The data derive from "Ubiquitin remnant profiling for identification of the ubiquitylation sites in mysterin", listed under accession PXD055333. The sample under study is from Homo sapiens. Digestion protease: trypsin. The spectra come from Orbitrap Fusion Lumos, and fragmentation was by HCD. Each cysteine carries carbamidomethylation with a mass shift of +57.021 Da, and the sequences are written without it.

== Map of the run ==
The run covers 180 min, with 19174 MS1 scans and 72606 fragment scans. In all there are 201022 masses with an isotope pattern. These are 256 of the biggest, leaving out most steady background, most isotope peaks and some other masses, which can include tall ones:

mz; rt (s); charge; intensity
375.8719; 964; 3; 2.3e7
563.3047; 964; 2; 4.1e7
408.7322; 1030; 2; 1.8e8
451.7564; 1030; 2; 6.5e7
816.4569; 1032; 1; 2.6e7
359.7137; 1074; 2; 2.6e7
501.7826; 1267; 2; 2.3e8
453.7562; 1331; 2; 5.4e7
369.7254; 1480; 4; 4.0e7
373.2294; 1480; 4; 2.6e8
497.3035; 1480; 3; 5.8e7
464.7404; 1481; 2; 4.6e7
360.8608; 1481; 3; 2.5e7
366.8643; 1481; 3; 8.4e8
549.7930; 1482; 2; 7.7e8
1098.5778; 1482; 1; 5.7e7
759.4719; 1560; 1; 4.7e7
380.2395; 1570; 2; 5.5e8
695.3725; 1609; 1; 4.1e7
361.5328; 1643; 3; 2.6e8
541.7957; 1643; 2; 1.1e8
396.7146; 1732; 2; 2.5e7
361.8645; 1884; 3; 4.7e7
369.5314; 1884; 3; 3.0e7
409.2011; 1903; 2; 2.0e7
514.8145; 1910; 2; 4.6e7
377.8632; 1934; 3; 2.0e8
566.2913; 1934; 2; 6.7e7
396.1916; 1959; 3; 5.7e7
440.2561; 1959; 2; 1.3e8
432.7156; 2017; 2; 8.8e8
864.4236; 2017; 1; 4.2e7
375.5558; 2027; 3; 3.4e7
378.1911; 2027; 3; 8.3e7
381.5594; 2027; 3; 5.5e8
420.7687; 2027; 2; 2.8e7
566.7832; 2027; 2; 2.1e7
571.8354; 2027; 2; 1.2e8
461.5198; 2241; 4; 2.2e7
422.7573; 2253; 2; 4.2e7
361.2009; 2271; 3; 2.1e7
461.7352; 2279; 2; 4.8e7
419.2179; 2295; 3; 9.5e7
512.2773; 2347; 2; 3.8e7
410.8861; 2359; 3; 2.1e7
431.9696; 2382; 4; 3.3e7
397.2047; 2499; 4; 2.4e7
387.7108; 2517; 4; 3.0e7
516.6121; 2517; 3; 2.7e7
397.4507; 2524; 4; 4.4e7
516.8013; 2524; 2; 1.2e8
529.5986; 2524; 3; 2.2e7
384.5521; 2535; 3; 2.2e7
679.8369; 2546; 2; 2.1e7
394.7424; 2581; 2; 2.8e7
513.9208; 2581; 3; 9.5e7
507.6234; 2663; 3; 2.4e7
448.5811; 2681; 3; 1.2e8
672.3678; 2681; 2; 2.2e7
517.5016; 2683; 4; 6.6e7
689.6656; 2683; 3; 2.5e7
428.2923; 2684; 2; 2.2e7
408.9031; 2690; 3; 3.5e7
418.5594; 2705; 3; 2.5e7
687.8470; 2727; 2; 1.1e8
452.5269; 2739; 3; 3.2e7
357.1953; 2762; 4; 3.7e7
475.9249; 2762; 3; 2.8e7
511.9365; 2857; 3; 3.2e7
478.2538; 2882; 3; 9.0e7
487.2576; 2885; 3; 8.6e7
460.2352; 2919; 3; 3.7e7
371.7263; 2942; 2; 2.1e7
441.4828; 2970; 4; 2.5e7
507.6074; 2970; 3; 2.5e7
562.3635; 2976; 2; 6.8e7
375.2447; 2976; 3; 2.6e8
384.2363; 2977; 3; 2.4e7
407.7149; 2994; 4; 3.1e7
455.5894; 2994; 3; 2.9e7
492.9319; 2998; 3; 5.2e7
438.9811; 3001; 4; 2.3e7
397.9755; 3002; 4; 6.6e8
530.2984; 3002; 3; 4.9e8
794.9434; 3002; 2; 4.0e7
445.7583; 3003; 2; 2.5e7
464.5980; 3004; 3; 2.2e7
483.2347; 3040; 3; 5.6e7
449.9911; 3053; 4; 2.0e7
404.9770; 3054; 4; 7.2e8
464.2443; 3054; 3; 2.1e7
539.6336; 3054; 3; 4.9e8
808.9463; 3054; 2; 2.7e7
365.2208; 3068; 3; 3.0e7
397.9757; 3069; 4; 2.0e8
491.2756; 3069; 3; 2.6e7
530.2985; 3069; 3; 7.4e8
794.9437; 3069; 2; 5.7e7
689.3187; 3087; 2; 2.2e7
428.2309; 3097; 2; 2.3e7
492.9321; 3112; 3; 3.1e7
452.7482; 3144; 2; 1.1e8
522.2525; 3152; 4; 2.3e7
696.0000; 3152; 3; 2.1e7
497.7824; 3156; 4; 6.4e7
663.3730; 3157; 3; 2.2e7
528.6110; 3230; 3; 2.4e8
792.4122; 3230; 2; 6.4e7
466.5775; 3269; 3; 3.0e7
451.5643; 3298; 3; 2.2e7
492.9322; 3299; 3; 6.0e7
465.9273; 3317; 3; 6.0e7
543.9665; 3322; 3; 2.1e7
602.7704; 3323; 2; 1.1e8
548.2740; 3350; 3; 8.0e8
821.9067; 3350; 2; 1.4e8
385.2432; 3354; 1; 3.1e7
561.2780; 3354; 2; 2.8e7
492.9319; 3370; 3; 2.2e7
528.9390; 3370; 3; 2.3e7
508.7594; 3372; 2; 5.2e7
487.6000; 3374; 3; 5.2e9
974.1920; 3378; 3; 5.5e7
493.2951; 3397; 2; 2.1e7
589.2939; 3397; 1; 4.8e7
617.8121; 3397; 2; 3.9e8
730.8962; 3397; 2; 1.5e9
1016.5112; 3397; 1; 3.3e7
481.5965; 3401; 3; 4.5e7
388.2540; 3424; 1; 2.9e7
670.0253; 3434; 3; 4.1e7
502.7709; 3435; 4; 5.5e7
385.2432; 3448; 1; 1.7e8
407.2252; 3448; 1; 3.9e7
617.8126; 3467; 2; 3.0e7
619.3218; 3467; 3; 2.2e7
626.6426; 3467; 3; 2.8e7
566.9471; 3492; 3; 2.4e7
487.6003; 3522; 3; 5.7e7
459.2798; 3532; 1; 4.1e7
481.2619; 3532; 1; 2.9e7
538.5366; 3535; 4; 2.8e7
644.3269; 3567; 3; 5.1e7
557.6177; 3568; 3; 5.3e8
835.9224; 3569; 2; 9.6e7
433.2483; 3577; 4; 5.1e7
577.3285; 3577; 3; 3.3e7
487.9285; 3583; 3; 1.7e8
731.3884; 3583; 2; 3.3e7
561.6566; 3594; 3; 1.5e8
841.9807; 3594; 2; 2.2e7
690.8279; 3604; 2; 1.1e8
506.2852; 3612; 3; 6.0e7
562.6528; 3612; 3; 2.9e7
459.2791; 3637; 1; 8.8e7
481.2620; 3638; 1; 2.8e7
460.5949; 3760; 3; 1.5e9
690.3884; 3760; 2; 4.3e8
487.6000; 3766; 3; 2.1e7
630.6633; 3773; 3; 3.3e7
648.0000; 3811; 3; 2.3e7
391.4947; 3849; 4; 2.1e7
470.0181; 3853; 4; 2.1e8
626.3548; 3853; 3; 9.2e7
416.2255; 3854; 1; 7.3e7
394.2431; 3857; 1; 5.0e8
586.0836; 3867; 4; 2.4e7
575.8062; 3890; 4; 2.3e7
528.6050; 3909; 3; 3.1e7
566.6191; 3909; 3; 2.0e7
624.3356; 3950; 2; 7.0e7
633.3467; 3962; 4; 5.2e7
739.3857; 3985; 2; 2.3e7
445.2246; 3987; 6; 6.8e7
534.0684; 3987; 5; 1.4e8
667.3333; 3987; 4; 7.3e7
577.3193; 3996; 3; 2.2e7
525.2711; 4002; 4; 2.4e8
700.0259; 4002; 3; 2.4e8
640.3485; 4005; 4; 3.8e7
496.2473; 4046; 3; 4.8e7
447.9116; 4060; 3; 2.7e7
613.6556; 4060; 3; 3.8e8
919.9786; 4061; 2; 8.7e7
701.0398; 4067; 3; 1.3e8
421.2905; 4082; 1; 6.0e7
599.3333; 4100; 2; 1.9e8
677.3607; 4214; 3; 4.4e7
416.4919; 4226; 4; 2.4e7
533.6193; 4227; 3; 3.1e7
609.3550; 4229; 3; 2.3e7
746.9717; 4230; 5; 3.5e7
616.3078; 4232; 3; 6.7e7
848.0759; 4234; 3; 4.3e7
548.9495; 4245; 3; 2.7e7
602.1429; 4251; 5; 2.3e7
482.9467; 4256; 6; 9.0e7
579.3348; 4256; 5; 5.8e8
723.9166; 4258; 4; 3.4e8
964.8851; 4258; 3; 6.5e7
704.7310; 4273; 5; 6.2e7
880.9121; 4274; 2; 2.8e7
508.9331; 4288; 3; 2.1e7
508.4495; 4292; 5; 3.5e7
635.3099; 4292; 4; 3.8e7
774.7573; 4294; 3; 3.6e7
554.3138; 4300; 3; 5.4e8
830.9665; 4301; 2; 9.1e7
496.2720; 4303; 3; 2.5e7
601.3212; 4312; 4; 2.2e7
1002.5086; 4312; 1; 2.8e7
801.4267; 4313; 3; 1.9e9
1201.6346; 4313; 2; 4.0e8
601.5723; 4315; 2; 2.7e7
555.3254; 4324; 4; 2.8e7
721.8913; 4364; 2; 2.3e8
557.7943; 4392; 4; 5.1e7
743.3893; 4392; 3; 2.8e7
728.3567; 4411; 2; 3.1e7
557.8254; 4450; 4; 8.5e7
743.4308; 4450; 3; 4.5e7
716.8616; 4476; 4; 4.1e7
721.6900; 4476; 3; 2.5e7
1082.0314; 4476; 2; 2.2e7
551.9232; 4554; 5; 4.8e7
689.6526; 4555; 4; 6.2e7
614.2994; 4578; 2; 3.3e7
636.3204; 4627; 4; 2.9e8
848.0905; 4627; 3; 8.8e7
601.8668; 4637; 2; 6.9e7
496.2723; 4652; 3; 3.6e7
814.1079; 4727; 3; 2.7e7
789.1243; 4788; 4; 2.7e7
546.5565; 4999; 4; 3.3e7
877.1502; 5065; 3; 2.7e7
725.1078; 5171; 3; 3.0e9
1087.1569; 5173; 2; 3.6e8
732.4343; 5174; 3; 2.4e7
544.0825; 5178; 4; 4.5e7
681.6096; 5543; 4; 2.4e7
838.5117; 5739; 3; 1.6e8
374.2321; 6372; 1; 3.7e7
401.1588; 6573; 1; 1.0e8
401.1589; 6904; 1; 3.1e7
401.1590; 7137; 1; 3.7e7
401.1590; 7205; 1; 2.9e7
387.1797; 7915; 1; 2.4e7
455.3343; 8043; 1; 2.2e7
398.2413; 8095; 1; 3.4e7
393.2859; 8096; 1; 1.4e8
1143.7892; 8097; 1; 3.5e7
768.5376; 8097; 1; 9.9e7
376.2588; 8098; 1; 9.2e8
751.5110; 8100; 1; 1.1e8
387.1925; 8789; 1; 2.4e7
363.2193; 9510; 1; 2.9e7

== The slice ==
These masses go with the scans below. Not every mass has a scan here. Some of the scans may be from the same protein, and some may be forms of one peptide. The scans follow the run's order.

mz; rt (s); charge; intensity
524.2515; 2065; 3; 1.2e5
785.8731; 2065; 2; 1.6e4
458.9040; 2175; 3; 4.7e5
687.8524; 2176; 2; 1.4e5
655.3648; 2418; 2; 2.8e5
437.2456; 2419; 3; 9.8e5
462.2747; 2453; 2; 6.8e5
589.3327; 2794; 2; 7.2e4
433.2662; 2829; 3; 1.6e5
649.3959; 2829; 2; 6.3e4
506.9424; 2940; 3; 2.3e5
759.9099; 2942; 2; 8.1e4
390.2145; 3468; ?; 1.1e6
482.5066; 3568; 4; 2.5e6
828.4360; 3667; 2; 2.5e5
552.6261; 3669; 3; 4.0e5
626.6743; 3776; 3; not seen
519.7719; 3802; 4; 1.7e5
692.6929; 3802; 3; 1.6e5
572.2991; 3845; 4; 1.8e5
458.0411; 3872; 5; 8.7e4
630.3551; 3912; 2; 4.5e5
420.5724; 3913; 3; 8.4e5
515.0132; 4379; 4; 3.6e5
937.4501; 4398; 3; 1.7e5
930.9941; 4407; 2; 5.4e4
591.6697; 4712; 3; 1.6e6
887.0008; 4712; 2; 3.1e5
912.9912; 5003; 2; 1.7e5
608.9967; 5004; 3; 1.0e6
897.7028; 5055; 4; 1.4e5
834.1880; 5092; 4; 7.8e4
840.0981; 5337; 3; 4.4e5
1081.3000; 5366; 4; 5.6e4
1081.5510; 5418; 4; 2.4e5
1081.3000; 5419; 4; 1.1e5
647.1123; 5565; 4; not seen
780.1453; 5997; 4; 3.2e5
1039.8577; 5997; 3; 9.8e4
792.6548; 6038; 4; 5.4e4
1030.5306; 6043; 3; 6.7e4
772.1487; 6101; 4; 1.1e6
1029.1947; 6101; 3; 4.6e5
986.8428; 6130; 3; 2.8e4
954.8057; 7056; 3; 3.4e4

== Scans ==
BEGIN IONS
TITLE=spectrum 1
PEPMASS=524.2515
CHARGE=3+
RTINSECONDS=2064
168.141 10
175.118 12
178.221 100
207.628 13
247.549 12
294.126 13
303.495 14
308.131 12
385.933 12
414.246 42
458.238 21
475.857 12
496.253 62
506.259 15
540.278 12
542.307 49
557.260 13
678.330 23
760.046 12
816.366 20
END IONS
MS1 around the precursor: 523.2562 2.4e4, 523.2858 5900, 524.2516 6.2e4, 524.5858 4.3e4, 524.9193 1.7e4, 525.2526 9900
Sequences that fit:
  SQK(+114.04)PEAGGCGAPAAR (prob. 0.90)
Peaks accounted for:
| m/z | ion |
|---|---|
| 175.118 | y1 |
| 207.628 | y4++ |
| 414.246 | y4 |
| 458.238 | b3 |
| 540.278 | internal-K(+114.04)PEA |
| 542.307 | y6 |
| 557.260 | y12++ |
| 678.330 | y13++ |
| 816.366 | y9 |

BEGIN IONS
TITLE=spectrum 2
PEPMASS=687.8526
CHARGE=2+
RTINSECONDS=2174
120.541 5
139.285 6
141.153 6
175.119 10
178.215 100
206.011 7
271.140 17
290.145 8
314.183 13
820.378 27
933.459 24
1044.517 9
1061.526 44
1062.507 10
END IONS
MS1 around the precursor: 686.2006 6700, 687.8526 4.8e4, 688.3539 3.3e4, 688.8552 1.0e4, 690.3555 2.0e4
Sequences that fit:
  AK(+114.04)QLSSVQEDR (prob. 0.99)
Peaks accounted for:
| m/z | ion |
|---|---|
| 175.119 | y1 |
| 290.145 | y2 |
| 314.183 | b2 |
| 820.378 | y7 |
| 933.459 | y8 |
| 1061.526 | y9 |

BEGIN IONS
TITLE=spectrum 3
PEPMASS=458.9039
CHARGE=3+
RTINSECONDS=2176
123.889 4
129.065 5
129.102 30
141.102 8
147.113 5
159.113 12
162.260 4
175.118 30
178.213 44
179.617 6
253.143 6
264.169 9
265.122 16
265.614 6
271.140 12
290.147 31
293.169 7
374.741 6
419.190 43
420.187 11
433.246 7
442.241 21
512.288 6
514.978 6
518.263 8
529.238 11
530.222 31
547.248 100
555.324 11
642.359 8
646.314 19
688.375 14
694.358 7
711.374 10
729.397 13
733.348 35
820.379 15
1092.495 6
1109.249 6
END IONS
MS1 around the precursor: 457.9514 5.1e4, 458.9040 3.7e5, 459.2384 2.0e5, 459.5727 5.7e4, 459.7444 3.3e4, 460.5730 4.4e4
Same neutral mass as scan 2, in a different charge state and at about the same time. Shared peaks include that scan's y1, y2 and y7.
Sequences that fit:
  AK(+114.04)QLSSVQEDR (prob. 0.99)
Peaks accounted for:
| m/z | ion |
|---|---|
| 175.118 | y1 |
| 265.122 | y4-H2O++ |
| 265.614 | y4-NH3++ |
| 290.147 | y2 |
| 419.190 | y3 |
| 442.241 | b3 |
| 529.238 | y4-H2O |
| 530.222 | y4-NH3 |
| 547.248 | y4 |
| 555.324 | b4 |
| 642.359 | b5 |
| 646.314 | y5 |
| 711.374 | b6-H2O |
| 729.397 | b6 |
| 733.348 | y6 |
| 820.379 | y7 |

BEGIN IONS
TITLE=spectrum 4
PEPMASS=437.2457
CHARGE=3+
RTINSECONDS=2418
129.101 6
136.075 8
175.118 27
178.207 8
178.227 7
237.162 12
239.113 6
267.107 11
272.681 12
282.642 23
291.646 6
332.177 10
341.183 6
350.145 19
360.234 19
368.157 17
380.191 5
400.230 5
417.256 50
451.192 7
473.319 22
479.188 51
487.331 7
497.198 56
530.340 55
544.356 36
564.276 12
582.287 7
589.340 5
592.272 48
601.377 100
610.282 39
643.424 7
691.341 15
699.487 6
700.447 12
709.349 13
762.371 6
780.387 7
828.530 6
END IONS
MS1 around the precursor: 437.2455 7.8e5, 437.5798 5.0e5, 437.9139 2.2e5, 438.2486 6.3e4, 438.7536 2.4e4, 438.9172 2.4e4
Sequences that fit:
  ETHEIVALK(+114.04)R (prob. 0.99)
Peaks accounted for:
| m/z | ion |
|---|---|
| 175.118 | y1 |
| 239.113 | internal-TH |
| 267.107 | internal-HE |
| 350.145 | b3-H2O |
| 368.157 | b3 |
| 380.191 | internal-HEI |
| 400.230 | y2-NH3 |
| 417.256 | y2 |
| 479.188 | b4-H2O |
| 497.198 | b4 |
| 530.340 | y3 |
| 582.287 | a5 |
| 592.272 | b5-H2O |
| 601.377 | y4 |
| 610.282 | b5 |
| 691.341 | b6-H2O |
| 700.447 | y5 |
| 709.349 | b6 |
| 762.371 | b7-H2O |
| 780.387 | b7 |

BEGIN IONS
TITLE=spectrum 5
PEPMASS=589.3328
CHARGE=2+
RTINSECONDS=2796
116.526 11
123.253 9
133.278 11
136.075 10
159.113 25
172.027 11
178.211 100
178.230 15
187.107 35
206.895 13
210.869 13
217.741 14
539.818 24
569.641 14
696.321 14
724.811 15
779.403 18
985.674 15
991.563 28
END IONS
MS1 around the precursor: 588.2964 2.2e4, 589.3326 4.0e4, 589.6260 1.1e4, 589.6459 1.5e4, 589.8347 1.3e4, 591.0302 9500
Sequences that fit:
  SVVLEK(+114.04)NFK (prob. 0.55)
  SVVLEKNFK(+114.04) (prob. 0.35)
Peaks accounted for, assuming the first:
| m/z | ion |
|---|---|
| 159.113 | a2 |
| 187.107 | b2 |
| 779.403 | y5 |
| 991.563 | y7 |

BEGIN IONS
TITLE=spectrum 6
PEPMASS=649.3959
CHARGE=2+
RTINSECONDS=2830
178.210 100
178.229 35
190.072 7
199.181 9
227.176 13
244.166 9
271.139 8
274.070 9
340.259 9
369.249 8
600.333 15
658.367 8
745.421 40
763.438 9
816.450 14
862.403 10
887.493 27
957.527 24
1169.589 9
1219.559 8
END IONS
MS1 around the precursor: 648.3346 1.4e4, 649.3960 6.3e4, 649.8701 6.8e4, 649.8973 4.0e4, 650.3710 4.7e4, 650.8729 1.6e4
Sequences that fit:
  ILLAAAPTSK(+114.04)AK (prob. 0.85)
  ILLAAAPTSKAK(+114.04) (prob. 0.05)
Peaks accounted for, assuming the first:
| m/z | ion |
|---|---|
| 199.181 | a2 |
| 227.176 | b2 |
| 340.259 | b3 |
| 369.249 | internal-LLAA |
| 745.421 | y6 |
| 816.450 | y7 |
| 887.493 | y8 |

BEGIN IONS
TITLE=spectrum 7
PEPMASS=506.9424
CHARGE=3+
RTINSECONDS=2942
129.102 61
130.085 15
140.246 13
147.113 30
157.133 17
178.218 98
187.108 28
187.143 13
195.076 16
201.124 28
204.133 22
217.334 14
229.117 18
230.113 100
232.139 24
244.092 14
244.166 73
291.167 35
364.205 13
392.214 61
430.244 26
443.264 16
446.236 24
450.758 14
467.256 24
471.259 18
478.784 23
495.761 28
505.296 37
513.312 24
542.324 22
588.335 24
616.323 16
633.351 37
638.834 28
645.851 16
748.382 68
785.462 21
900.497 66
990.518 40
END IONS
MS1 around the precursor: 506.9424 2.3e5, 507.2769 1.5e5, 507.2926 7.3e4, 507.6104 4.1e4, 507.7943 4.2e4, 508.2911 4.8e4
Sequences that fit:
  TQVSLK(+114.04)DQITSGK (prob. 0.99)
Peaks accounted for:
| m/z | ion |
|---|---|
| 129.102 | y1-H2O |
| 130.085 | y1-NH3 |
| 147.113 | y1 |
| 187.108 | y2-NH3 |
| 201.124 | internal-SL |
| 204.133 | y2 |
| 230.113 | b2 |
| 244.092 | internal-DQ |
| 291.167 | y3 |
| 392.214 | y4 |
| 471.259 | internal-LK(+114.04)D |
| 495.761 | y8++ |
| 505.296 | y5 |
| 616.323 | y6-NH3 |
| 633.351 | y6 |
| 748.382 | y7 |
| 990.518 | y8 |

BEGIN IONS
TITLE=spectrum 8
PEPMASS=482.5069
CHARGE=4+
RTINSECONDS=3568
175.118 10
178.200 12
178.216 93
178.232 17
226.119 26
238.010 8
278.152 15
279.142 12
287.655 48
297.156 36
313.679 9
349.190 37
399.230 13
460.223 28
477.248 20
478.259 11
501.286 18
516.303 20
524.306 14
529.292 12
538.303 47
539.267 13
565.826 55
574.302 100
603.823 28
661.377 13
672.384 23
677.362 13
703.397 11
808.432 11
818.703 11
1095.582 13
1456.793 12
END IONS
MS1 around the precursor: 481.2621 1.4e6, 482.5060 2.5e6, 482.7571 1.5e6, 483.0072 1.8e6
Sequences that fit:
  VGK(+114.04)LQLHQGMFPQAMK (prob. 0.90)
Peaks accounted for:
| m/z | ion |
|---|---|
| 226.119 | internal-PQ |
| 278.152 | y2 |
| 279.142 | y5-NH3++ |
| 287.655 | y5++ |
| 297.156 | internal-PQA |
| 349.190 | y3 |
| 399.230 | b3 |
| 460.223 | y4-NH3 |
| 477.248 | y4 |
| 501.286 | b8-NH3++ |
| 529.292 | b9-H2O++ |
| 538.303 | b9++ |
| 574.302 | y5 |
| 603.823 | b10++ |
| 677.362 | b11++ |

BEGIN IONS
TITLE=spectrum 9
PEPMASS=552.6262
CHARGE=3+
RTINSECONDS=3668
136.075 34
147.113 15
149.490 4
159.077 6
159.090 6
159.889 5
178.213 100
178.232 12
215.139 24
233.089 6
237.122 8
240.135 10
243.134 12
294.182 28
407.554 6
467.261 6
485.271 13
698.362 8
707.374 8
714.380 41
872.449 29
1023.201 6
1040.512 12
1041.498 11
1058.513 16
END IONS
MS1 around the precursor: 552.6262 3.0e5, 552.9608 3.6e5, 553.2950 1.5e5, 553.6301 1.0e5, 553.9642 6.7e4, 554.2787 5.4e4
Sequences that fit:
  LEK(+114.04)IGEGTYGTVFK (prob. 0.99)
Peaks accounted for:
| m/z | ion |
|---|---|
| 136.075 | imm Y |
| 147.113 | y1 |
| 159.077 | internal-GT |
| 215.139 | a2 |
| 243.134 | b2 |
| 294.182 | y2 |
| 467.261 | b3-H2O |
| 485.271 | b3 |
| 698.362 | y12-H2O++ |
| 707.374 | y12++ |
| 714.380 | y6 |
| 872.449 | y8 |
| 1040.512 | y10-H2O |
| 1041.498 | y10-NH3 |
| 1058.513 | y10 |

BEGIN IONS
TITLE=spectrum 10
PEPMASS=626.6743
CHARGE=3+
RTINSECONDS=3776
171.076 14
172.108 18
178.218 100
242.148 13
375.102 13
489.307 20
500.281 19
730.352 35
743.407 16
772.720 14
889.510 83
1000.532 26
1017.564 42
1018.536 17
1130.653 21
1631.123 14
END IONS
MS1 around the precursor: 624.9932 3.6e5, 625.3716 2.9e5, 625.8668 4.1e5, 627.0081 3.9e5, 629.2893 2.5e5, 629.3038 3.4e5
Sequences that fit:
  QAFSTAAALQSAK(+114.04)TQIK (prob. 0.90)
Peaks accounted for:
| m/z | ion |
|---|---|
| 172.108 | a2 |
| 242.148 | internal-LQ |
| 489.307 | y4 |
| 500.281 | y8-H2O++ |
| 730.352 | b8-H2O |
| 889.510 | y7 |
| 1000.532 | y8-NH3 |
| 1017.564 | y8 |
| 1130.653 | y9 |

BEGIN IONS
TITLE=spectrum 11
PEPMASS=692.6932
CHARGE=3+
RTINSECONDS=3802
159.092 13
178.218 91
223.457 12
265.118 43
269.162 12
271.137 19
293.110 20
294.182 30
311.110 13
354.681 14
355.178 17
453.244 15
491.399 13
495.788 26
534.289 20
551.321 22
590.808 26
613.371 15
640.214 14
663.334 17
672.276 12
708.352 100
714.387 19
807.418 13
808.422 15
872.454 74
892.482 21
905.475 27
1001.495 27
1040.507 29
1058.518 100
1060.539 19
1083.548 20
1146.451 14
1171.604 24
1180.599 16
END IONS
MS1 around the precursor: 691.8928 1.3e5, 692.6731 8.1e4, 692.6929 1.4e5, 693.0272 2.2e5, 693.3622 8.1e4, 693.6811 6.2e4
Against scan 9, the neutral mass is about 420.20 Da heavier. Recurring here: that scan's y2, y6, y8 and y10. Shifted by that mass: that scan's b2 to 663.334 (b5 here), b3 to 905.475 (b6 here).
Sequences that fit:
  YEKLEK(+114.04)IGEGTYGTVFK (prob. 0.98)
Peaks accounted for:
| m/z | ion |
|---|---|
| 265.118 | a2 |
| 293.110 | b2 |
| 294.182 | y2 |
| 453.244 | b6++ |
| 534.289 | b4 |
| 551.321 | y5 |
| 613.371 | internal-KLEK(+114.04) |
| 663.334 | b5 |
| 714.387 | y6 |
| 872.454 | y8 |
| 892.482 | y15++ |
| 905.475 | b6 |
| 1001.495 | y9 |
| 1040.507 | y10-H2O |
| 1058.518 | y10 |
| 1171.604 | y11 |

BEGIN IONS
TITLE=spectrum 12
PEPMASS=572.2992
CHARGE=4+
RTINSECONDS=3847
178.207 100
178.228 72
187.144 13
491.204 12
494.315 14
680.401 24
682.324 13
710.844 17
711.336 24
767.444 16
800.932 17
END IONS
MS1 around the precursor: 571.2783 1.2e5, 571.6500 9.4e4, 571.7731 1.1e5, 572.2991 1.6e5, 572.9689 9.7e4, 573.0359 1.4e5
Sequences that fit:
  TK(+114.04)DGKLPFCAMGVSSVIHPK (prob. 0.55)
  TKDGK(+114.04)LPFCAMGVSSVIHPK (prob. 0.35)
Peaks accounted for, assuming the first:
| m/z | ion |
|---|---|
| 494.315 | y4 |
| 680.401 | y6 |
| 682.324 | b11++ |
| 710.844 | b12++ |
| 767.444 | y7 |

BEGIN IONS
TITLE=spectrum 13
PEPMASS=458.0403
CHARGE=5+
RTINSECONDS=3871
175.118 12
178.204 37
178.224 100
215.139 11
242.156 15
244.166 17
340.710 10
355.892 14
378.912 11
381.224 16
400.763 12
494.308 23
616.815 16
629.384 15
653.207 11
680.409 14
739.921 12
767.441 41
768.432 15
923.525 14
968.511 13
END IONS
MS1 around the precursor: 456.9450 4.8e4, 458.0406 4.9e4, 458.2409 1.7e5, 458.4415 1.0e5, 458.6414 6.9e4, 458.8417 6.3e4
Sequences that fit:
  TK(+114.04)DGKLPFCAMGVSSVIHPK (prob. 0.55)
  TKDGK(+114.04)LPFCAMGVSSVIHPK (prob. 0.35)
Peaks accounted for, assuming the first:
| m/z | ion |
|---|---|
| 244.166 | y2 |
| 340.710 | y6++ |
| 381.224 | y3 |
| 494.308 | y4 |
| 616.815 | b10++ |
| 680.409 | y6 |
| 767.441 | y7 |
| 923.525 | y9 |

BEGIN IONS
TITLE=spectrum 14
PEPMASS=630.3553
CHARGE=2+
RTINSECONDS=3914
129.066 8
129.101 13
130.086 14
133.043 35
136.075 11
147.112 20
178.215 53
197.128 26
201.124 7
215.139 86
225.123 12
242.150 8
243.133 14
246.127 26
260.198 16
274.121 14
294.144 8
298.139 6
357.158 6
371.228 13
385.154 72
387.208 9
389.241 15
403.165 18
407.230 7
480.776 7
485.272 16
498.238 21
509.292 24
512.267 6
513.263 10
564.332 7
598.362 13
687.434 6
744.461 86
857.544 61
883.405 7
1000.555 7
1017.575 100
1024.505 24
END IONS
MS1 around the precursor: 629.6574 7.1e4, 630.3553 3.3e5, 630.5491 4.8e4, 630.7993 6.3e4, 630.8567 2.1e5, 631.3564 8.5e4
Sequences that fit:
  EICLLK(+114.04)ELK (prob. 0.99)
Peaks accounted for:
| m/z | ion |
|---|---|
| 129.101 | y1-H2O |
| 130.086 | y1-NH3 |
| 133.043 | imm C(cam) |
| 147.112 | y1 |
| 215.139 | a2 |
| 225.123 | b2-H2O |
| 243.133 | b2 |
| 246.127 | internal-IC-CO |
| 260.198 | y2 |
| 274.121 | internal-IC |
| 371.228 | y3-H2O |
| 385.154 | b3-H2O |
| 387.208 | internal-ICL |
| 389.241 | y3 |
| 403.165 | b3 |
| 485.272 | internal-LK(+114.04)E |
| 498.238 | b4-H2O |
| 509.292 | y7++ |
| 744.461 | y5 |
| 857.544 | y6 |
| 1000.555 | y7-NH3 |
| 1017.575 | y7 |

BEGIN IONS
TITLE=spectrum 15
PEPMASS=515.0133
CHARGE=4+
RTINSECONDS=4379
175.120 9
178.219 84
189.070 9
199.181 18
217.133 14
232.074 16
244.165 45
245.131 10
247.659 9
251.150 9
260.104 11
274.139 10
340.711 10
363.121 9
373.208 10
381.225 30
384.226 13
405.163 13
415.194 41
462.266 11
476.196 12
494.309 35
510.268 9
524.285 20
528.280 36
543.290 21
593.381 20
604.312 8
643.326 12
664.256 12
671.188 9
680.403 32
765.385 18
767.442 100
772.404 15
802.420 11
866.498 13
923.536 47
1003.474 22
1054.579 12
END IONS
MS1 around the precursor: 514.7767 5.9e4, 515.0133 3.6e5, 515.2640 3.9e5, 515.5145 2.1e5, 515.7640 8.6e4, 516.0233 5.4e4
Sequences that fit:
  DGK(+114.04)LPFCAMGVSSVIHPK (prob. 0.99)
Peaks accounted for:
| m/z | ion |
|---|---|
| 189.070 | internal-MG |
| 217.133 | internal-PF-CO |
| 232.074 | internal-CA |
| 244.165 | y2 |
| 245.131 | internal-PF |
| 247.659 | y4++ |
| 251.150 | internal-IH |
| 274.139 | internal-VSS |
| 340.711 | y6++ |
| 373.208 | internal-VSSV |
| 381.225 | y3 |
| 384.226 | y7++ |
| 405.163 | internal-PFC |
| 415.194 | b3 |
| 462.266 | y9++ |
| 476.196 | internal-PFCA |
| 494.309 | y4 |
| 510.268 | b4-H2O |
| 528.280 | b4 |
| 593.381 | y5 |
| 643.326 | y12++ |
| 664.256 | internal-PFCAMG |
| 680.403 | y6 |
| 765.385 | y14++ |
| 767.442 | y7 |
| 772.404 | b6 |
| 866.498 | y8 |
| 923.536 | y9 |
| 1003.474 | b8 |
| 1054.579 | y10 |

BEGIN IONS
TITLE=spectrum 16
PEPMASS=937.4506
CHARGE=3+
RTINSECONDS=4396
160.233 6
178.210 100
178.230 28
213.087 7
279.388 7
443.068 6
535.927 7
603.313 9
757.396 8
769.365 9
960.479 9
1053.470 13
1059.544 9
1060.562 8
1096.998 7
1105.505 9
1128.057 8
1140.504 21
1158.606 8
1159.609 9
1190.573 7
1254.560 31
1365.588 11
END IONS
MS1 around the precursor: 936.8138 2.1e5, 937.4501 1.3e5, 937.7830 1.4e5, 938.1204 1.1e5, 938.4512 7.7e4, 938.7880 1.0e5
Sequences that fit:
  ETLSGLAK(+114.04)NATDLQNSSMSEEELTK (prob. 0.60)
Peaks accounted for:
| m/z | ion |
|---|---|
| 213.087 | b2-H2O |
| 1053.470 | y9 |
| 1096.998 | y19-NH3++ |
| 1105.505 | y19++ |
| 1140.504 | y10 |
| 1190.573 | y21++ |
| 1254.560 | y11 |
| 1365.588 | y12-NH3 |

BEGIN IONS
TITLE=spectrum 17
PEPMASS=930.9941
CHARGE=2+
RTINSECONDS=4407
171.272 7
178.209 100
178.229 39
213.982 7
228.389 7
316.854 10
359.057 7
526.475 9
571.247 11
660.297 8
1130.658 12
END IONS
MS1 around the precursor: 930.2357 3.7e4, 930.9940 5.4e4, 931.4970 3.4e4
Sequences that fit:
  (-17.03)-QAFSTAAALQSAK(+114.04)TQIK (prob. 0.55)
Peaks accounted for:
| m/z | ion |
|---|---|
| 571.247 | b6-H2O |
| 660.297 | b7 |
| 1130.658 | y9 |

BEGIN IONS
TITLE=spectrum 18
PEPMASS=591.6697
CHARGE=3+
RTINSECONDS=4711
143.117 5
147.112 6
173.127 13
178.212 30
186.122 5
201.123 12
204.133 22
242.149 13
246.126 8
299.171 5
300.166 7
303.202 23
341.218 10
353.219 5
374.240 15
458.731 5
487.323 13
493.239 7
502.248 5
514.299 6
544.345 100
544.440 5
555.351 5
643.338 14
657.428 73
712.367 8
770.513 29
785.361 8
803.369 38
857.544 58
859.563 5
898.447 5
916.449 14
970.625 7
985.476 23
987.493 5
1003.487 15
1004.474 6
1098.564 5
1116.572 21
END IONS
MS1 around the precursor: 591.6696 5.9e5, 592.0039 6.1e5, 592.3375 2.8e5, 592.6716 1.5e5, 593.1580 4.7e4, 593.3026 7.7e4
Sequences that fit:
  GK(+114.04)TIECISLIGLAVGK (prob. 0.99)
Peaks accounted for:
| m/z | ion |
|---|---|
| 147.112 | y1 |
| 173.127 | internal-IS-CO |
| 186.122 | y2-H2O |
| 201.123 | internal-IS |
| 204.133 | y2 |
| 242.149 | internal-GLA |
| 300.166 | b2 |
| 303.202 | y3 |
| 341.218 | internal-GLAV |
| 374.240 | y4 |
| 458.731 | b7++ |
| 487.323 | y5 |
| 493.239 | b8-H2O++ |
| 502.248 | b8++ |
| 514.299 | b4 |
| 544.345 | y6 |
| 643.338 | b5 |
| 657.428 | y7 |
| 770.513 | y8 |
| 785.361 | b6-H2O |
| 803.369 | b6 |
| 857.544 | y9 |
| 898.447 | b7-H2O |
| 916.449 | b7 |
| 970.625 | y10 |
| 985.476 | b8-H2O |
| 1003.487 | b8 |
| 1098.564 | b9-H2O |
| 1116.572 | b9 |

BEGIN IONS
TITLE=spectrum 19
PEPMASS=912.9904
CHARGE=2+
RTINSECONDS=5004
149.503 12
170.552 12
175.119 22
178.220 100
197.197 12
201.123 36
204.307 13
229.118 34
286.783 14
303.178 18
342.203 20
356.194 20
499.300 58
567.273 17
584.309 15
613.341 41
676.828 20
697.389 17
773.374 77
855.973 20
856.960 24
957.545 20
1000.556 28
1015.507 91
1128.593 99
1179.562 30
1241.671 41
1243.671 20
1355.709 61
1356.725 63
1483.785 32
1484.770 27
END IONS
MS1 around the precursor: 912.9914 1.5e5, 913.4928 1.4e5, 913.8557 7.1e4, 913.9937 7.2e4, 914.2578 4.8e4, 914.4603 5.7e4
Sequences that fit:
  DLLQNLLK(+114.04)CNPVQR (prob. 0.99)
Peaks accounted for:
| m/z | ion |
|---|---|
| 175.119 | y1 |
| 201.123 | a2 |
| 229.118 | b2 |
| 303.178 | y2 |
| 342.203 | b3 |
| 356.194 | internal-LQN |
| 499.300 | y4 |
| 567.273 | b5-NH3 |
| 584.309 | b5 |
| 613.341 | y5 |
| 697.389 | b6 |
| 773.374 | y6 |
| 1015.507 | y7 |
| 1128.593 | y8 |
| 1241.671 | y9 |
| 1355.709 | y10 |
| 1483.785 | y11 |

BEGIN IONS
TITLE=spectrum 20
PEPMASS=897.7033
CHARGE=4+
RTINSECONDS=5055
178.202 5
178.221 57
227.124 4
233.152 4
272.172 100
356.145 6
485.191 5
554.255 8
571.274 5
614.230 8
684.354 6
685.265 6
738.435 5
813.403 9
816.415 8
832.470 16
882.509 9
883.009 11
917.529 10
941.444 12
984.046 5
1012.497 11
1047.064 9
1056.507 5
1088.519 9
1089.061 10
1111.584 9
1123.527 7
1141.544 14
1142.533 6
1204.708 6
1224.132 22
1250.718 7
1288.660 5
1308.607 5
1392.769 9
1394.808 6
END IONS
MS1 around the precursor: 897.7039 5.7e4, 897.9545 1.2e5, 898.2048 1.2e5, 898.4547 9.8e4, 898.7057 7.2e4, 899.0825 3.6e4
Sequences that fit:
  QAIEELEGAAEPEEEEAVGMPKPLQK(+114.04)VLADPR (prob. 0.80)
  QAIEELEGAAEPEEEEAVGMPK(+114.04)PLQKVLADPR (prob. 0.10)
Peaks accounted for, assuming the first:
| m/z | ion |
|---|---|
| 272.172 | y2 |
| 356.145 | internal-EPE |
| 485.191 | internal-EPEE |
| 554.255 | b5-NH3 |
| 571.274 | b5 |
| 614.230 | internal-PEEEE |
| 684.354 | b6 |
| 685.265 | internal-PEEEEA |
| 738.435 | y12++ |
| 813.403 | b7 |
| 816.415 | y21+++ |
| 832.470 | y14++ |
| 917.529 | y16++ |
| 941.444 | b9 |
| 1012.497 | b10 |
| 1123.527 | b11-H2O |
| 1141.544 | b11 |
| 1224.132 | y21++ |
| 1250.718 | y10 |
| 1288.660 | y22++ |

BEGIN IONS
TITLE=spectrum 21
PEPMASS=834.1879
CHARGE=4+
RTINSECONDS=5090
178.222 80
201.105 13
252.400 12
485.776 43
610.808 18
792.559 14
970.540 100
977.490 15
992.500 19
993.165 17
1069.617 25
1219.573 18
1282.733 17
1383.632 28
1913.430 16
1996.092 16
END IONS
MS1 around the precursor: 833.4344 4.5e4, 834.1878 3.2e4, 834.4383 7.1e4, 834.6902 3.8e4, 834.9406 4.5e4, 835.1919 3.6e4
Sequences that fit: no peptide assigned

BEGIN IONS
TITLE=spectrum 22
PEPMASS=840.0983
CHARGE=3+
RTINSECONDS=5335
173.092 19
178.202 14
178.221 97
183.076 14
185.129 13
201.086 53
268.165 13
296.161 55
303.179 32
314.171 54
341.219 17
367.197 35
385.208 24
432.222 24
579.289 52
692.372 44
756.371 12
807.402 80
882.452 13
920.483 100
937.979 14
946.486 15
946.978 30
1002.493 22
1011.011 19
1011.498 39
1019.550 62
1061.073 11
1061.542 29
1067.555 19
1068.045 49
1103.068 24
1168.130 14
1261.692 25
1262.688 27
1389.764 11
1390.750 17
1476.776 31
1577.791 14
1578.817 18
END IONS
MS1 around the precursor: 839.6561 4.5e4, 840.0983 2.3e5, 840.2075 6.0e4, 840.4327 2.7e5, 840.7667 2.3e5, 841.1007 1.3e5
Sequences that fit:
  EALALEENATSQK(+114.04)VLDIFEQR (prob. 0.99)
Peaks accounted for:
| m/z | ion |
|---|---|
| 173.092 | a2 |
| 183.076 | b2-H2O |
| 185.129 | internal-AL |
| 201.086 | b2 |
| 296.161 | b3-H2O |
| 303.179 | y2 |
| 314.171 | b3 |
| 367.197 | b4-H2O |
| 385.208 | b4 |
| 432.222 | y3 |
| 579.289 | y4 |
| 692.372 | y5 |
| 756.371 | b7 |
| 807.402 | y6 |
| 920.483 | y7 |
| 937.979 | y15-NH3++ |
| 946.486 | y15++ |
| 1002.493 | y16-NH3++ |
| 1011.011 | y16++ |
| 1019.550 | y8 |
| 1067.555 | y17++ |
| 1103.068 | y18++ |
| 1261.692 | y9 |
| 1262.688 | y9 13C |
| 1389.764 | y10 |
| 1476.776 | y11 |

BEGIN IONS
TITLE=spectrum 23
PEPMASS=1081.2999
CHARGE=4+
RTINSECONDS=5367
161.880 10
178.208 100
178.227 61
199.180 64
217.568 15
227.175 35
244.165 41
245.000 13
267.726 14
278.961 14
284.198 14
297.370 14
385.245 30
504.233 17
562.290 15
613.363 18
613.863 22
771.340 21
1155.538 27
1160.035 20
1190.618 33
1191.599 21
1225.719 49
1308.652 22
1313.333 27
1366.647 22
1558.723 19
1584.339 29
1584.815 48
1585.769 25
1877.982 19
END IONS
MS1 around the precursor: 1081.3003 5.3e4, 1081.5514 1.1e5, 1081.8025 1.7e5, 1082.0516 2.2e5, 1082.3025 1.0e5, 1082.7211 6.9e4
Sequences that fit:
  LLGTPTEEQWPSM(+15.99)TK(+114.04)LPDYKPYPMYPATTSLVNVVPK (prob. 0.50)
  LLGTPTEEQWPSM(+15.99)TKLPDYK(+114.04)PYPMYPATTSLVNVVPK (prob. 0.05)
Peaks accounted for, assuming the first:
| m/z | ion |
|---|---|
| 199.180 | a2 |
| 227.175 | b2 |
| 244.165 | y2 |
| 284.198 | b3 |
| 385.245 | b4 |
| 613.363 | y12++ |
| 613.863 | y12++ 13C |
| 1190.618 | y21++ |
| 1225.719 | y12 |
| 1313.333 | y33+++ |
| 1584.339 | y27++ |

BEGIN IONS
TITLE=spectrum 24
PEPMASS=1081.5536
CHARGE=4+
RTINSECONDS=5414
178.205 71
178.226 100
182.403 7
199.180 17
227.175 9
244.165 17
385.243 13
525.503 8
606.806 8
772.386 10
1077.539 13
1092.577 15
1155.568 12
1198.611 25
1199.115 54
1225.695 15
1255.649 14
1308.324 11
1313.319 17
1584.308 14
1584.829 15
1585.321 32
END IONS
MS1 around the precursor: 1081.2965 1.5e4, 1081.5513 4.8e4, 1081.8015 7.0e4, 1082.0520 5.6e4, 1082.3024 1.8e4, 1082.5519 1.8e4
Sequences that fit:
  LLGTPTEEQWPSMTK(+114.04)LPDYKPYPM(+15.99)YPATTSLVNVVPK picked at isotope +1 (prob. 0.55)
Peaks accounted for:
| m/z | ion |
|---|---|
| 199.180 | a2 |
| 227.175 | b2 |
| 244.165 | y2 |
| 385.243 | b4 |
| 1092.577 | y19++ |
| 1155.568 | b10 |
| 1198.611 | y21++ |
| 1199.115 | y21++ 13C |
| 1313.319 | y33+++ |
| 1584.308 | y27++ |

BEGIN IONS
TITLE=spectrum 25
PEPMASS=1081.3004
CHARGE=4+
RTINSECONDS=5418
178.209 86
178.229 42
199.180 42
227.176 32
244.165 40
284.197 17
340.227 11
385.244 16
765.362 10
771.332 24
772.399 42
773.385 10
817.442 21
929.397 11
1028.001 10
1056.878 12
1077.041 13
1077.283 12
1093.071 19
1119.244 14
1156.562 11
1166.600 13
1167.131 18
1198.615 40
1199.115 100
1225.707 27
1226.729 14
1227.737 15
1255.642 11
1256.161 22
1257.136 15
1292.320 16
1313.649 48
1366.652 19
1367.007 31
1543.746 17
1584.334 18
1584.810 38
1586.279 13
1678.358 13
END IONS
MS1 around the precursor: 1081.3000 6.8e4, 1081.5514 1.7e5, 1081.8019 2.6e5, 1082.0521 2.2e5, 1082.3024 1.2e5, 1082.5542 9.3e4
Sequences that fit:
  LLGTPTEEQWPSMTKLPDYK(+114.04)PYPM(+15.99)YPATTSLVNVVPK (prob. 0.45)
  LLGTPTEEQWPSM(+15.99)TKLPDYK(+114.04)PYPMYPATTSLVNVVPK (prob. 0.10)
Peaks accounted for, assuming the first:
| m/z | ion |
|---|---|
| 199.180 | a2 |
| 227.176 | b2 |
| 244.165 | y2 |
| 284.197 | b3 |
| 385.244 | b4 |
| 771.332 | internal-PTEEQW |
| 1077.041 | precursor-NH3++++ |
| 1077.283 | precursor-NH3++++ 13C |
| 1156.562 | b29+++ |
| 1198.615 | y20-NH3++ |
| 1199.115 | y20-NH3++ 13C |
| 1225.707 | y12 |
| 1255.642 | y21++ |
| 1584.334 | y27++ |

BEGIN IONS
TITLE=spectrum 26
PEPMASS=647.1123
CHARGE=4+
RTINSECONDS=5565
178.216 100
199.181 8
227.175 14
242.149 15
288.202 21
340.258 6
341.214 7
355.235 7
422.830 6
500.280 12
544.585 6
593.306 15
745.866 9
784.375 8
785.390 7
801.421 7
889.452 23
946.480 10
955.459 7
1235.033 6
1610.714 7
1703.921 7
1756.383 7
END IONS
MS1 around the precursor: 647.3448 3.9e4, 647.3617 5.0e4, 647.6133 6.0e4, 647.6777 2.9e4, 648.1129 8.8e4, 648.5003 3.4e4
Sequences that fit:
  LQLLLLNPLK(+114.04)EMSNINHPDIR (prob. 0.90)
Peaks accounted for:
| m/z | ion |
|---|---|
| 242.149 | b2 |
| 288.202 | y2 |
| 340.258 | internal-LLL |
| 355.235 | b3 |
| 500.280 | y4 |
| 593.306 | y14+++ |
| 784.375 | y12++ |
| 889.452 | y14++ |
| 946.480 | y15++ |
| 1703.921 | b14-H2O |

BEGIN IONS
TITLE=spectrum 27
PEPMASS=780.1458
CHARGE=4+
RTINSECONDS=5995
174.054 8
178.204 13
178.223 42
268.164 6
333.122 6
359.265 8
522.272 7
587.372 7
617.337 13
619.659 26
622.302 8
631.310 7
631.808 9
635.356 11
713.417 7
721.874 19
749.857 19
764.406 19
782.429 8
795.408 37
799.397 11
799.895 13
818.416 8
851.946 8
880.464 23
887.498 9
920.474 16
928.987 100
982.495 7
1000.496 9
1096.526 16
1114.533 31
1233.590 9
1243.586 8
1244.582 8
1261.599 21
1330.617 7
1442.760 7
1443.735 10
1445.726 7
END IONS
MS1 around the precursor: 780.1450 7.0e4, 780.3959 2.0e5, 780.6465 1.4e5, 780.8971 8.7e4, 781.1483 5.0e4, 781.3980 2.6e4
Sequences that fit:
  EAALHIFW(+31.99)NFPGIFGNQQQHYLDVIK (prob. 0.90)
Peaks accounted for:
| m/z | ion |
|---|---|
| 268.164 | internal-PGI |
| 333.122 | internal-W(+31.99)N |
| 359.265 | y3 |
| 522.272 | b5 |
| 587.372 | y5 |
| 617.337 | b6-H2O |
| 619.659 | y16+++ |
| 622.302 | b10-H2O++ |
| 631.310 | b10++ |
| 631.808 | b10++ 13C |
| 635.356 | b6 |
| 721.874 | y12++ |
| 764.406 | b7-H2O |
| 782.429 | b7 |
| 795.408 | y13++ |
| 851.946 | y14++ |
| 880.464 | y15++ |
| 887.498 | y7 |
| 920.474 | y16-NH3++ |
| 928.987 | y16++ |
| 982.495 | b8-H2O |
| 1000.496 | b8 |
| 1096.526 | b9-H2O |
| 1114.533 | b9 |
| 1233.590 | y20-NH3++ |
| 1243.586 | b10-H2O |
| 1244.582 | b10-NH3 |
| 1261.599 | b10 |
| 1442.760 | y12 |

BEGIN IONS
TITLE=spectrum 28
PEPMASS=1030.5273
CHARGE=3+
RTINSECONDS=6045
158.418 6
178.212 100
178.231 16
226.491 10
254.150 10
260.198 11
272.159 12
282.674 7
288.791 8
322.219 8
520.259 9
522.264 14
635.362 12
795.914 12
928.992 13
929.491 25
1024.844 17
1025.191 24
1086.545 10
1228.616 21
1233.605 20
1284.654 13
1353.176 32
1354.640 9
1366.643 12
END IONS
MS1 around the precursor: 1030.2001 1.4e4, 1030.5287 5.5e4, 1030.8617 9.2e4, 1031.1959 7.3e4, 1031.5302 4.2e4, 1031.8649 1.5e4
Sequences that fit:
  EAALHIFW(+3.99)NFPGIFGNQQQHYLDVIK (prob. 0.35)
Peaks accounted for:
| m/z | ion |
|---|---|
| 260.198 | y2 |
| 522.264 | b5 |
| 635.362 | b6 |
| 928.992 | y16++ |
| 929.491 | y16++ 13C |
| 1024.844 | precursor-NH3+++ |
| 1086.545 | b9 |
| 1233.605 | b10 |
| 1284.654 | y21++ |
| 1353.176 | y22++ |

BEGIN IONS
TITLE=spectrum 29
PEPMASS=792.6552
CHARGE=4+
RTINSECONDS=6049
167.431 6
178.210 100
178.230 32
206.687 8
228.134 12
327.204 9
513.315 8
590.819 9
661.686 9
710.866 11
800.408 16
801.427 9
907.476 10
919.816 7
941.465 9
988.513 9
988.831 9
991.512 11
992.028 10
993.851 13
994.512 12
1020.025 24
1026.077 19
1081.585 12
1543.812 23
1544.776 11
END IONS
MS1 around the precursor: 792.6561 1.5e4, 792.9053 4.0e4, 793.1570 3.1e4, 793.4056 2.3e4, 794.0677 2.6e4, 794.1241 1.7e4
Sequences that fit:
  STPSSK(+114.04)LEGQGPATLYQEVDEAIHQLVR (prob. 0.60)
Peaks accounted for:
| m/z | ion |
|---|---|
| 800.408 | y13++ |
| 907.476 | y15++ |
| 991.512 | y17++ |
| 993.851 | y26+++ |
| 1020.025 | y18++ |

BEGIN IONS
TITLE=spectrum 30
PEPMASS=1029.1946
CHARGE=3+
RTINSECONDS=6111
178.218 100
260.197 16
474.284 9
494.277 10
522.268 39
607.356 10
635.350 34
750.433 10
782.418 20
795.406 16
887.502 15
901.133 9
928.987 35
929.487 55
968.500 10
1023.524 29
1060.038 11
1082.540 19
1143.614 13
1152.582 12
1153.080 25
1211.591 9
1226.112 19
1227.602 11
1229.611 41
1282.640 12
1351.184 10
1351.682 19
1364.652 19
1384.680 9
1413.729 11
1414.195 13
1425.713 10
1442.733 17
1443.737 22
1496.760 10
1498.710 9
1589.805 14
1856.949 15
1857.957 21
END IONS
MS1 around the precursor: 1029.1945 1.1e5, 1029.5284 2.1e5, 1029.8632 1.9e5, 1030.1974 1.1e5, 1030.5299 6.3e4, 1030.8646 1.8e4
Compared with scan 27, this peptide measures about 31.99 Da lighter. Recurring here: scan 27's b5, b6, b7, y7, y12, y13++ and y16++. Shifted by that mass: that scan's b8 to 968.500, b9 to 1082.540, b10 to 1229.611.
Sequences that fit:
  EAALHIFWNFPGIFGNQQQHYLDVIK (prob. 0.99)
Peaks accounted for:
| m/z | ion |
|---|---|
| 260.197 | y2 |
| 474.284 | y4 |
| 522.268 | b5 |
| 607.356 | a6 |
| 635.350 | b6 |
| 750.433 | y6 |
| 782.418 | b7 |
| 795.406 | y13++ |
| 887.502 | y7 |
| 928.987 | y16++ |
| 929.487 | y16++ 13C |
| 968.500 | b8 |
| 1023.524 | precursor-NH3+++ |
| 1082.540 | b9 |
| 1143.614 | y9 |
| 1152.582 | y19++ |
| 1153.080 | y19++ 13C |
| 1211.591 | b10-H2O |
| 1226.112 | y20++ |
| 1229.611 | b10 |
| 1282.640 | y21++ |
| 1351.184 | y22++ |
| 1351.682 | y22++ 13C |
| 1425.713 | y12-NH3 |
| 1442.733 | y12 |
| 1443.737 | y12 13C |
| 1496.760 | b13 |
| 1589.805 | y13 |
| 1856.949 | y16 |
| 1857.957 | y16 13C |

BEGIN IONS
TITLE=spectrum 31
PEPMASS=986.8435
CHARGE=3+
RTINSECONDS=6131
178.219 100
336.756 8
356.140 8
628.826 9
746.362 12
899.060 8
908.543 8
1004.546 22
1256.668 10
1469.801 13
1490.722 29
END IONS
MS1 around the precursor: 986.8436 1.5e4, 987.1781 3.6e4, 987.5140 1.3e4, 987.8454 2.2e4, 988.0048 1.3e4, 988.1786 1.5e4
Sequences that fit:
  AK(+114.04)TDSINILADVLPEEMPTTVLQSMK (prob. 0.60)
Peaks accounted for:
| m/z | ion |
|---|---|
| 628.826 | b11++ |
| 1004.546 | y9 |
| 1256.668 | b11 |
| 1490.722 | y13 |

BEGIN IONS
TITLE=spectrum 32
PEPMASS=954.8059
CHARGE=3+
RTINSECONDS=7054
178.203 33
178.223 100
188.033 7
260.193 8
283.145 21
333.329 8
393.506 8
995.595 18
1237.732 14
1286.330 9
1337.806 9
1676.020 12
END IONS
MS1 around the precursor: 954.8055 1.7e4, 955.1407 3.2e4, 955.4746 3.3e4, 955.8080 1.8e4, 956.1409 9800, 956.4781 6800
Sequences that fit:
  YFDSCNGDLDPEIVK(+114.04)SFLFQLLK (prob. 0.60)
Peaks accounted for:
| m/z | ion |
|---|---|
| 260.193 | y2 |
| 283.145 | a2 |
| 995.595 | y8 |
| 1237.732 | y9 |

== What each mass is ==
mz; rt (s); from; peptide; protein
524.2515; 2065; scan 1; SQK(+114.04)PEAGGCGAPAAR; TBC1D4
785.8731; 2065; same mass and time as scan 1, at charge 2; SQK(+114.04)PEAGGCGAPAAR; TBC1D4
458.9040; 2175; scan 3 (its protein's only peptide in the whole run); AK(+114.04)QLSSVQEDR; NCAPH2 (rests on one peptide)
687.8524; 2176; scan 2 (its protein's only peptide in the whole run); AK(+114.04)QLSSVQEDR; NCAPH2 (rests on one peptide)
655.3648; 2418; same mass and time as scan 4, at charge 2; ETHEIVALK(+114.04)R; CDK5
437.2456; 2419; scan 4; ETHEIVALK(+114.04)R; CDK5
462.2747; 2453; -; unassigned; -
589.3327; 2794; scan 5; SVVLEK(+114.04)NFK (site uncertain); TBC1D4
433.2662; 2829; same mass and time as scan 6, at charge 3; ILLAAAPTSK(+114.04)AK (site uncertain); STRIP1 (or a close relative)
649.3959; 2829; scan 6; ILLAAAPTSK(+114.04)AK (site uncertain); STRIP1 (or a close relative)
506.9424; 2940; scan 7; TQVSLK(+114.04)DQITSGK; CHEK2
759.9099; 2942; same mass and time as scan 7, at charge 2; TQVSLK(+114.04)DQITSGK; CHEK2
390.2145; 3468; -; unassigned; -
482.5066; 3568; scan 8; VGK(+114.04)LQLHQGMFPQAMK; SMYD3
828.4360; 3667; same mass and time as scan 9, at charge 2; LEK(+114.04)IGEGTYGTVFK; CDK5
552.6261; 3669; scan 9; LEK(+114.04)IGEGTYGTVFK; CDK5
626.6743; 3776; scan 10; QAFSTAAALQSAK(+114.04)TQIK; TBC1D4
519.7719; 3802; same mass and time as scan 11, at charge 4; YEKLEK(+114.04)IGEGTYGTVFK; CDK5
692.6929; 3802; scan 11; YEKLEK(+114.04)IGEGTYGTVFK; CDK5
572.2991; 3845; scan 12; TK(+114.04)DGKLPFCAMGVSSVIHPK (site uncertain); CPOX
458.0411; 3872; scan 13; TK(+114.04)DGKLPFCAMGVSSVIHPK (site uncertain); CPOX
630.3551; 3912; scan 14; EICLLK(+114.04)ELK; CDK5
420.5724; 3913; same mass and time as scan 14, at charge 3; EICLLK(+114.04)ELK; CDK5
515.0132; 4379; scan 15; DGK(+114.04)LPFCAMGVSSVIHPK; CPOX
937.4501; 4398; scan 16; ETLSGLAK(+114.04)NATDLQNSSMSEEELTK (uncertain); PEX19, if the peptide is right
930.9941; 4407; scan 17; (-17.03)-QAFSTAAALQSAK(+114.04)TQIK (uncertain); TBC1D4, if the peptide is right
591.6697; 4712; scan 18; GK(+114.04)TIECISLIGLAVGK; IPO5
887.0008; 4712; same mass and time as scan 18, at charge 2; GK(+114.04)TIECISLIGLAVGK; IPO5
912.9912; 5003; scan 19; DLLQNLLK(+114.04)CNPVQR; CDK5
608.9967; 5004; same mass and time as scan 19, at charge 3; DLLQNLLK(+114.04)CNPVQR; CDK5
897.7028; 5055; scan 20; QAIEELEGAAEPEEEEAVGMPKPLQK(+114.04)VLADPR (site uncertain); ARHGEF40
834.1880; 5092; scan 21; unassigned; -
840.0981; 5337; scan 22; EALALEENATSQK(+114.04)VLDIFEQR; ARHGEF40
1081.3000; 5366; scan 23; LLGTPTEEQWPSM(+15.99)TK(+114.04)LPDYKPYPMYPATTSLVNVVPK (uncertain); CDK5, if the peptide is right
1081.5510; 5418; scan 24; LLGTPTEEQWPSMTK(+114.04)LPDYKPYPM(+15.99)YPATTSLVNVVPK picked at isotope +1 (uncertain); CDK5, if the peptide is right
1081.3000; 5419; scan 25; LLGTPTEEQWPSMTKLPDYK(+114.04)PYPM(+15.99)YPATTSLVNVVPK (only a guess); CDK5, if the peptide is right
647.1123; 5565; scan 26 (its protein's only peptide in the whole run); LQLLLLNPLK(+114.04)EMSNINHPDIR; MON2 (rests on one peptide)
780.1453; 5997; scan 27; EAALHIFW(+31.99)NFPGIFGNQQQHYLDVIK; IPO5
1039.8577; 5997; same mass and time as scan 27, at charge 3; EAALHIFW(+31.99)NFPGIFGNQQQHYLDVIK; IPO5
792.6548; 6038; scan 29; STPSSK(+114.04)LEGQGPATLYQEVDEAIHQLVR (uncertain); ARHGEF40, if the peptide is right
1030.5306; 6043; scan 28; EAALHIFW(+3.99)NFPGIFGNQQQHYLDVIK (only a guess); IPO5, if the peptide is right
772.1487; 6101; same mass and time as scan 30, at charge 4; EAALHIFWNFPGIFGNQQQHYLDVIK; IPO5
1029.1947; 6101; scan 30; EAALHIFWNFPGIFGNQQQHYLDVIK; IPO5
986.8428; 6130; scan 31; AK(+114.04)TDSINILADVLPEEMPTTVLQSMK (uncertain); STRIP1, if the peptide is right
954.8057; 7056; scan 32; YFDSCNGDLDPEIVK(+114.04)SFLFQLLK (uncertain); CDK5, if the peptide is right

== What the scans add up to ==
- Scans 1, 5 and 10: 3 peptides of TBC1 domain family member 4 (TBC1D4, O60343). These scans cover residues 66-80, 375-383 and 435-451 of its 1298 residues. Scan 17 may belong here too.
- Scans 4, 9, 11, 14 and 19: 5 peptides of Cyclin-dependent kinase 5 (CDK5, Q00535). These scans cover residues 4-20, 25-34, 51-59 and 261-274 of its 292 residues. Scans 23, 24, 25 and 32 may belong here too.
- Scans 12, 13 and 15: 2 peptides of Oxygen-dependent coproporphyrinogen-III oxidase, mitochondrial (CPOX, P36551). These scans cover residues 231-250 of its 454 residues.
- Scans 18, 27 and 30: 2 peptides of Importin-5 (IPO5, O00410). These scans cover residues 149-174 and 555-570 of its 1097 residues. Scan 28 may belong here too.
- Scans 20 and 22: 2 peptides of Rho guanine nucleotide exchange factor 40 (ARHGEF40, Q8TER5). These scans cover residues 696-727 and 840-860 of its 1519 residues. Scan 29 may belong here too.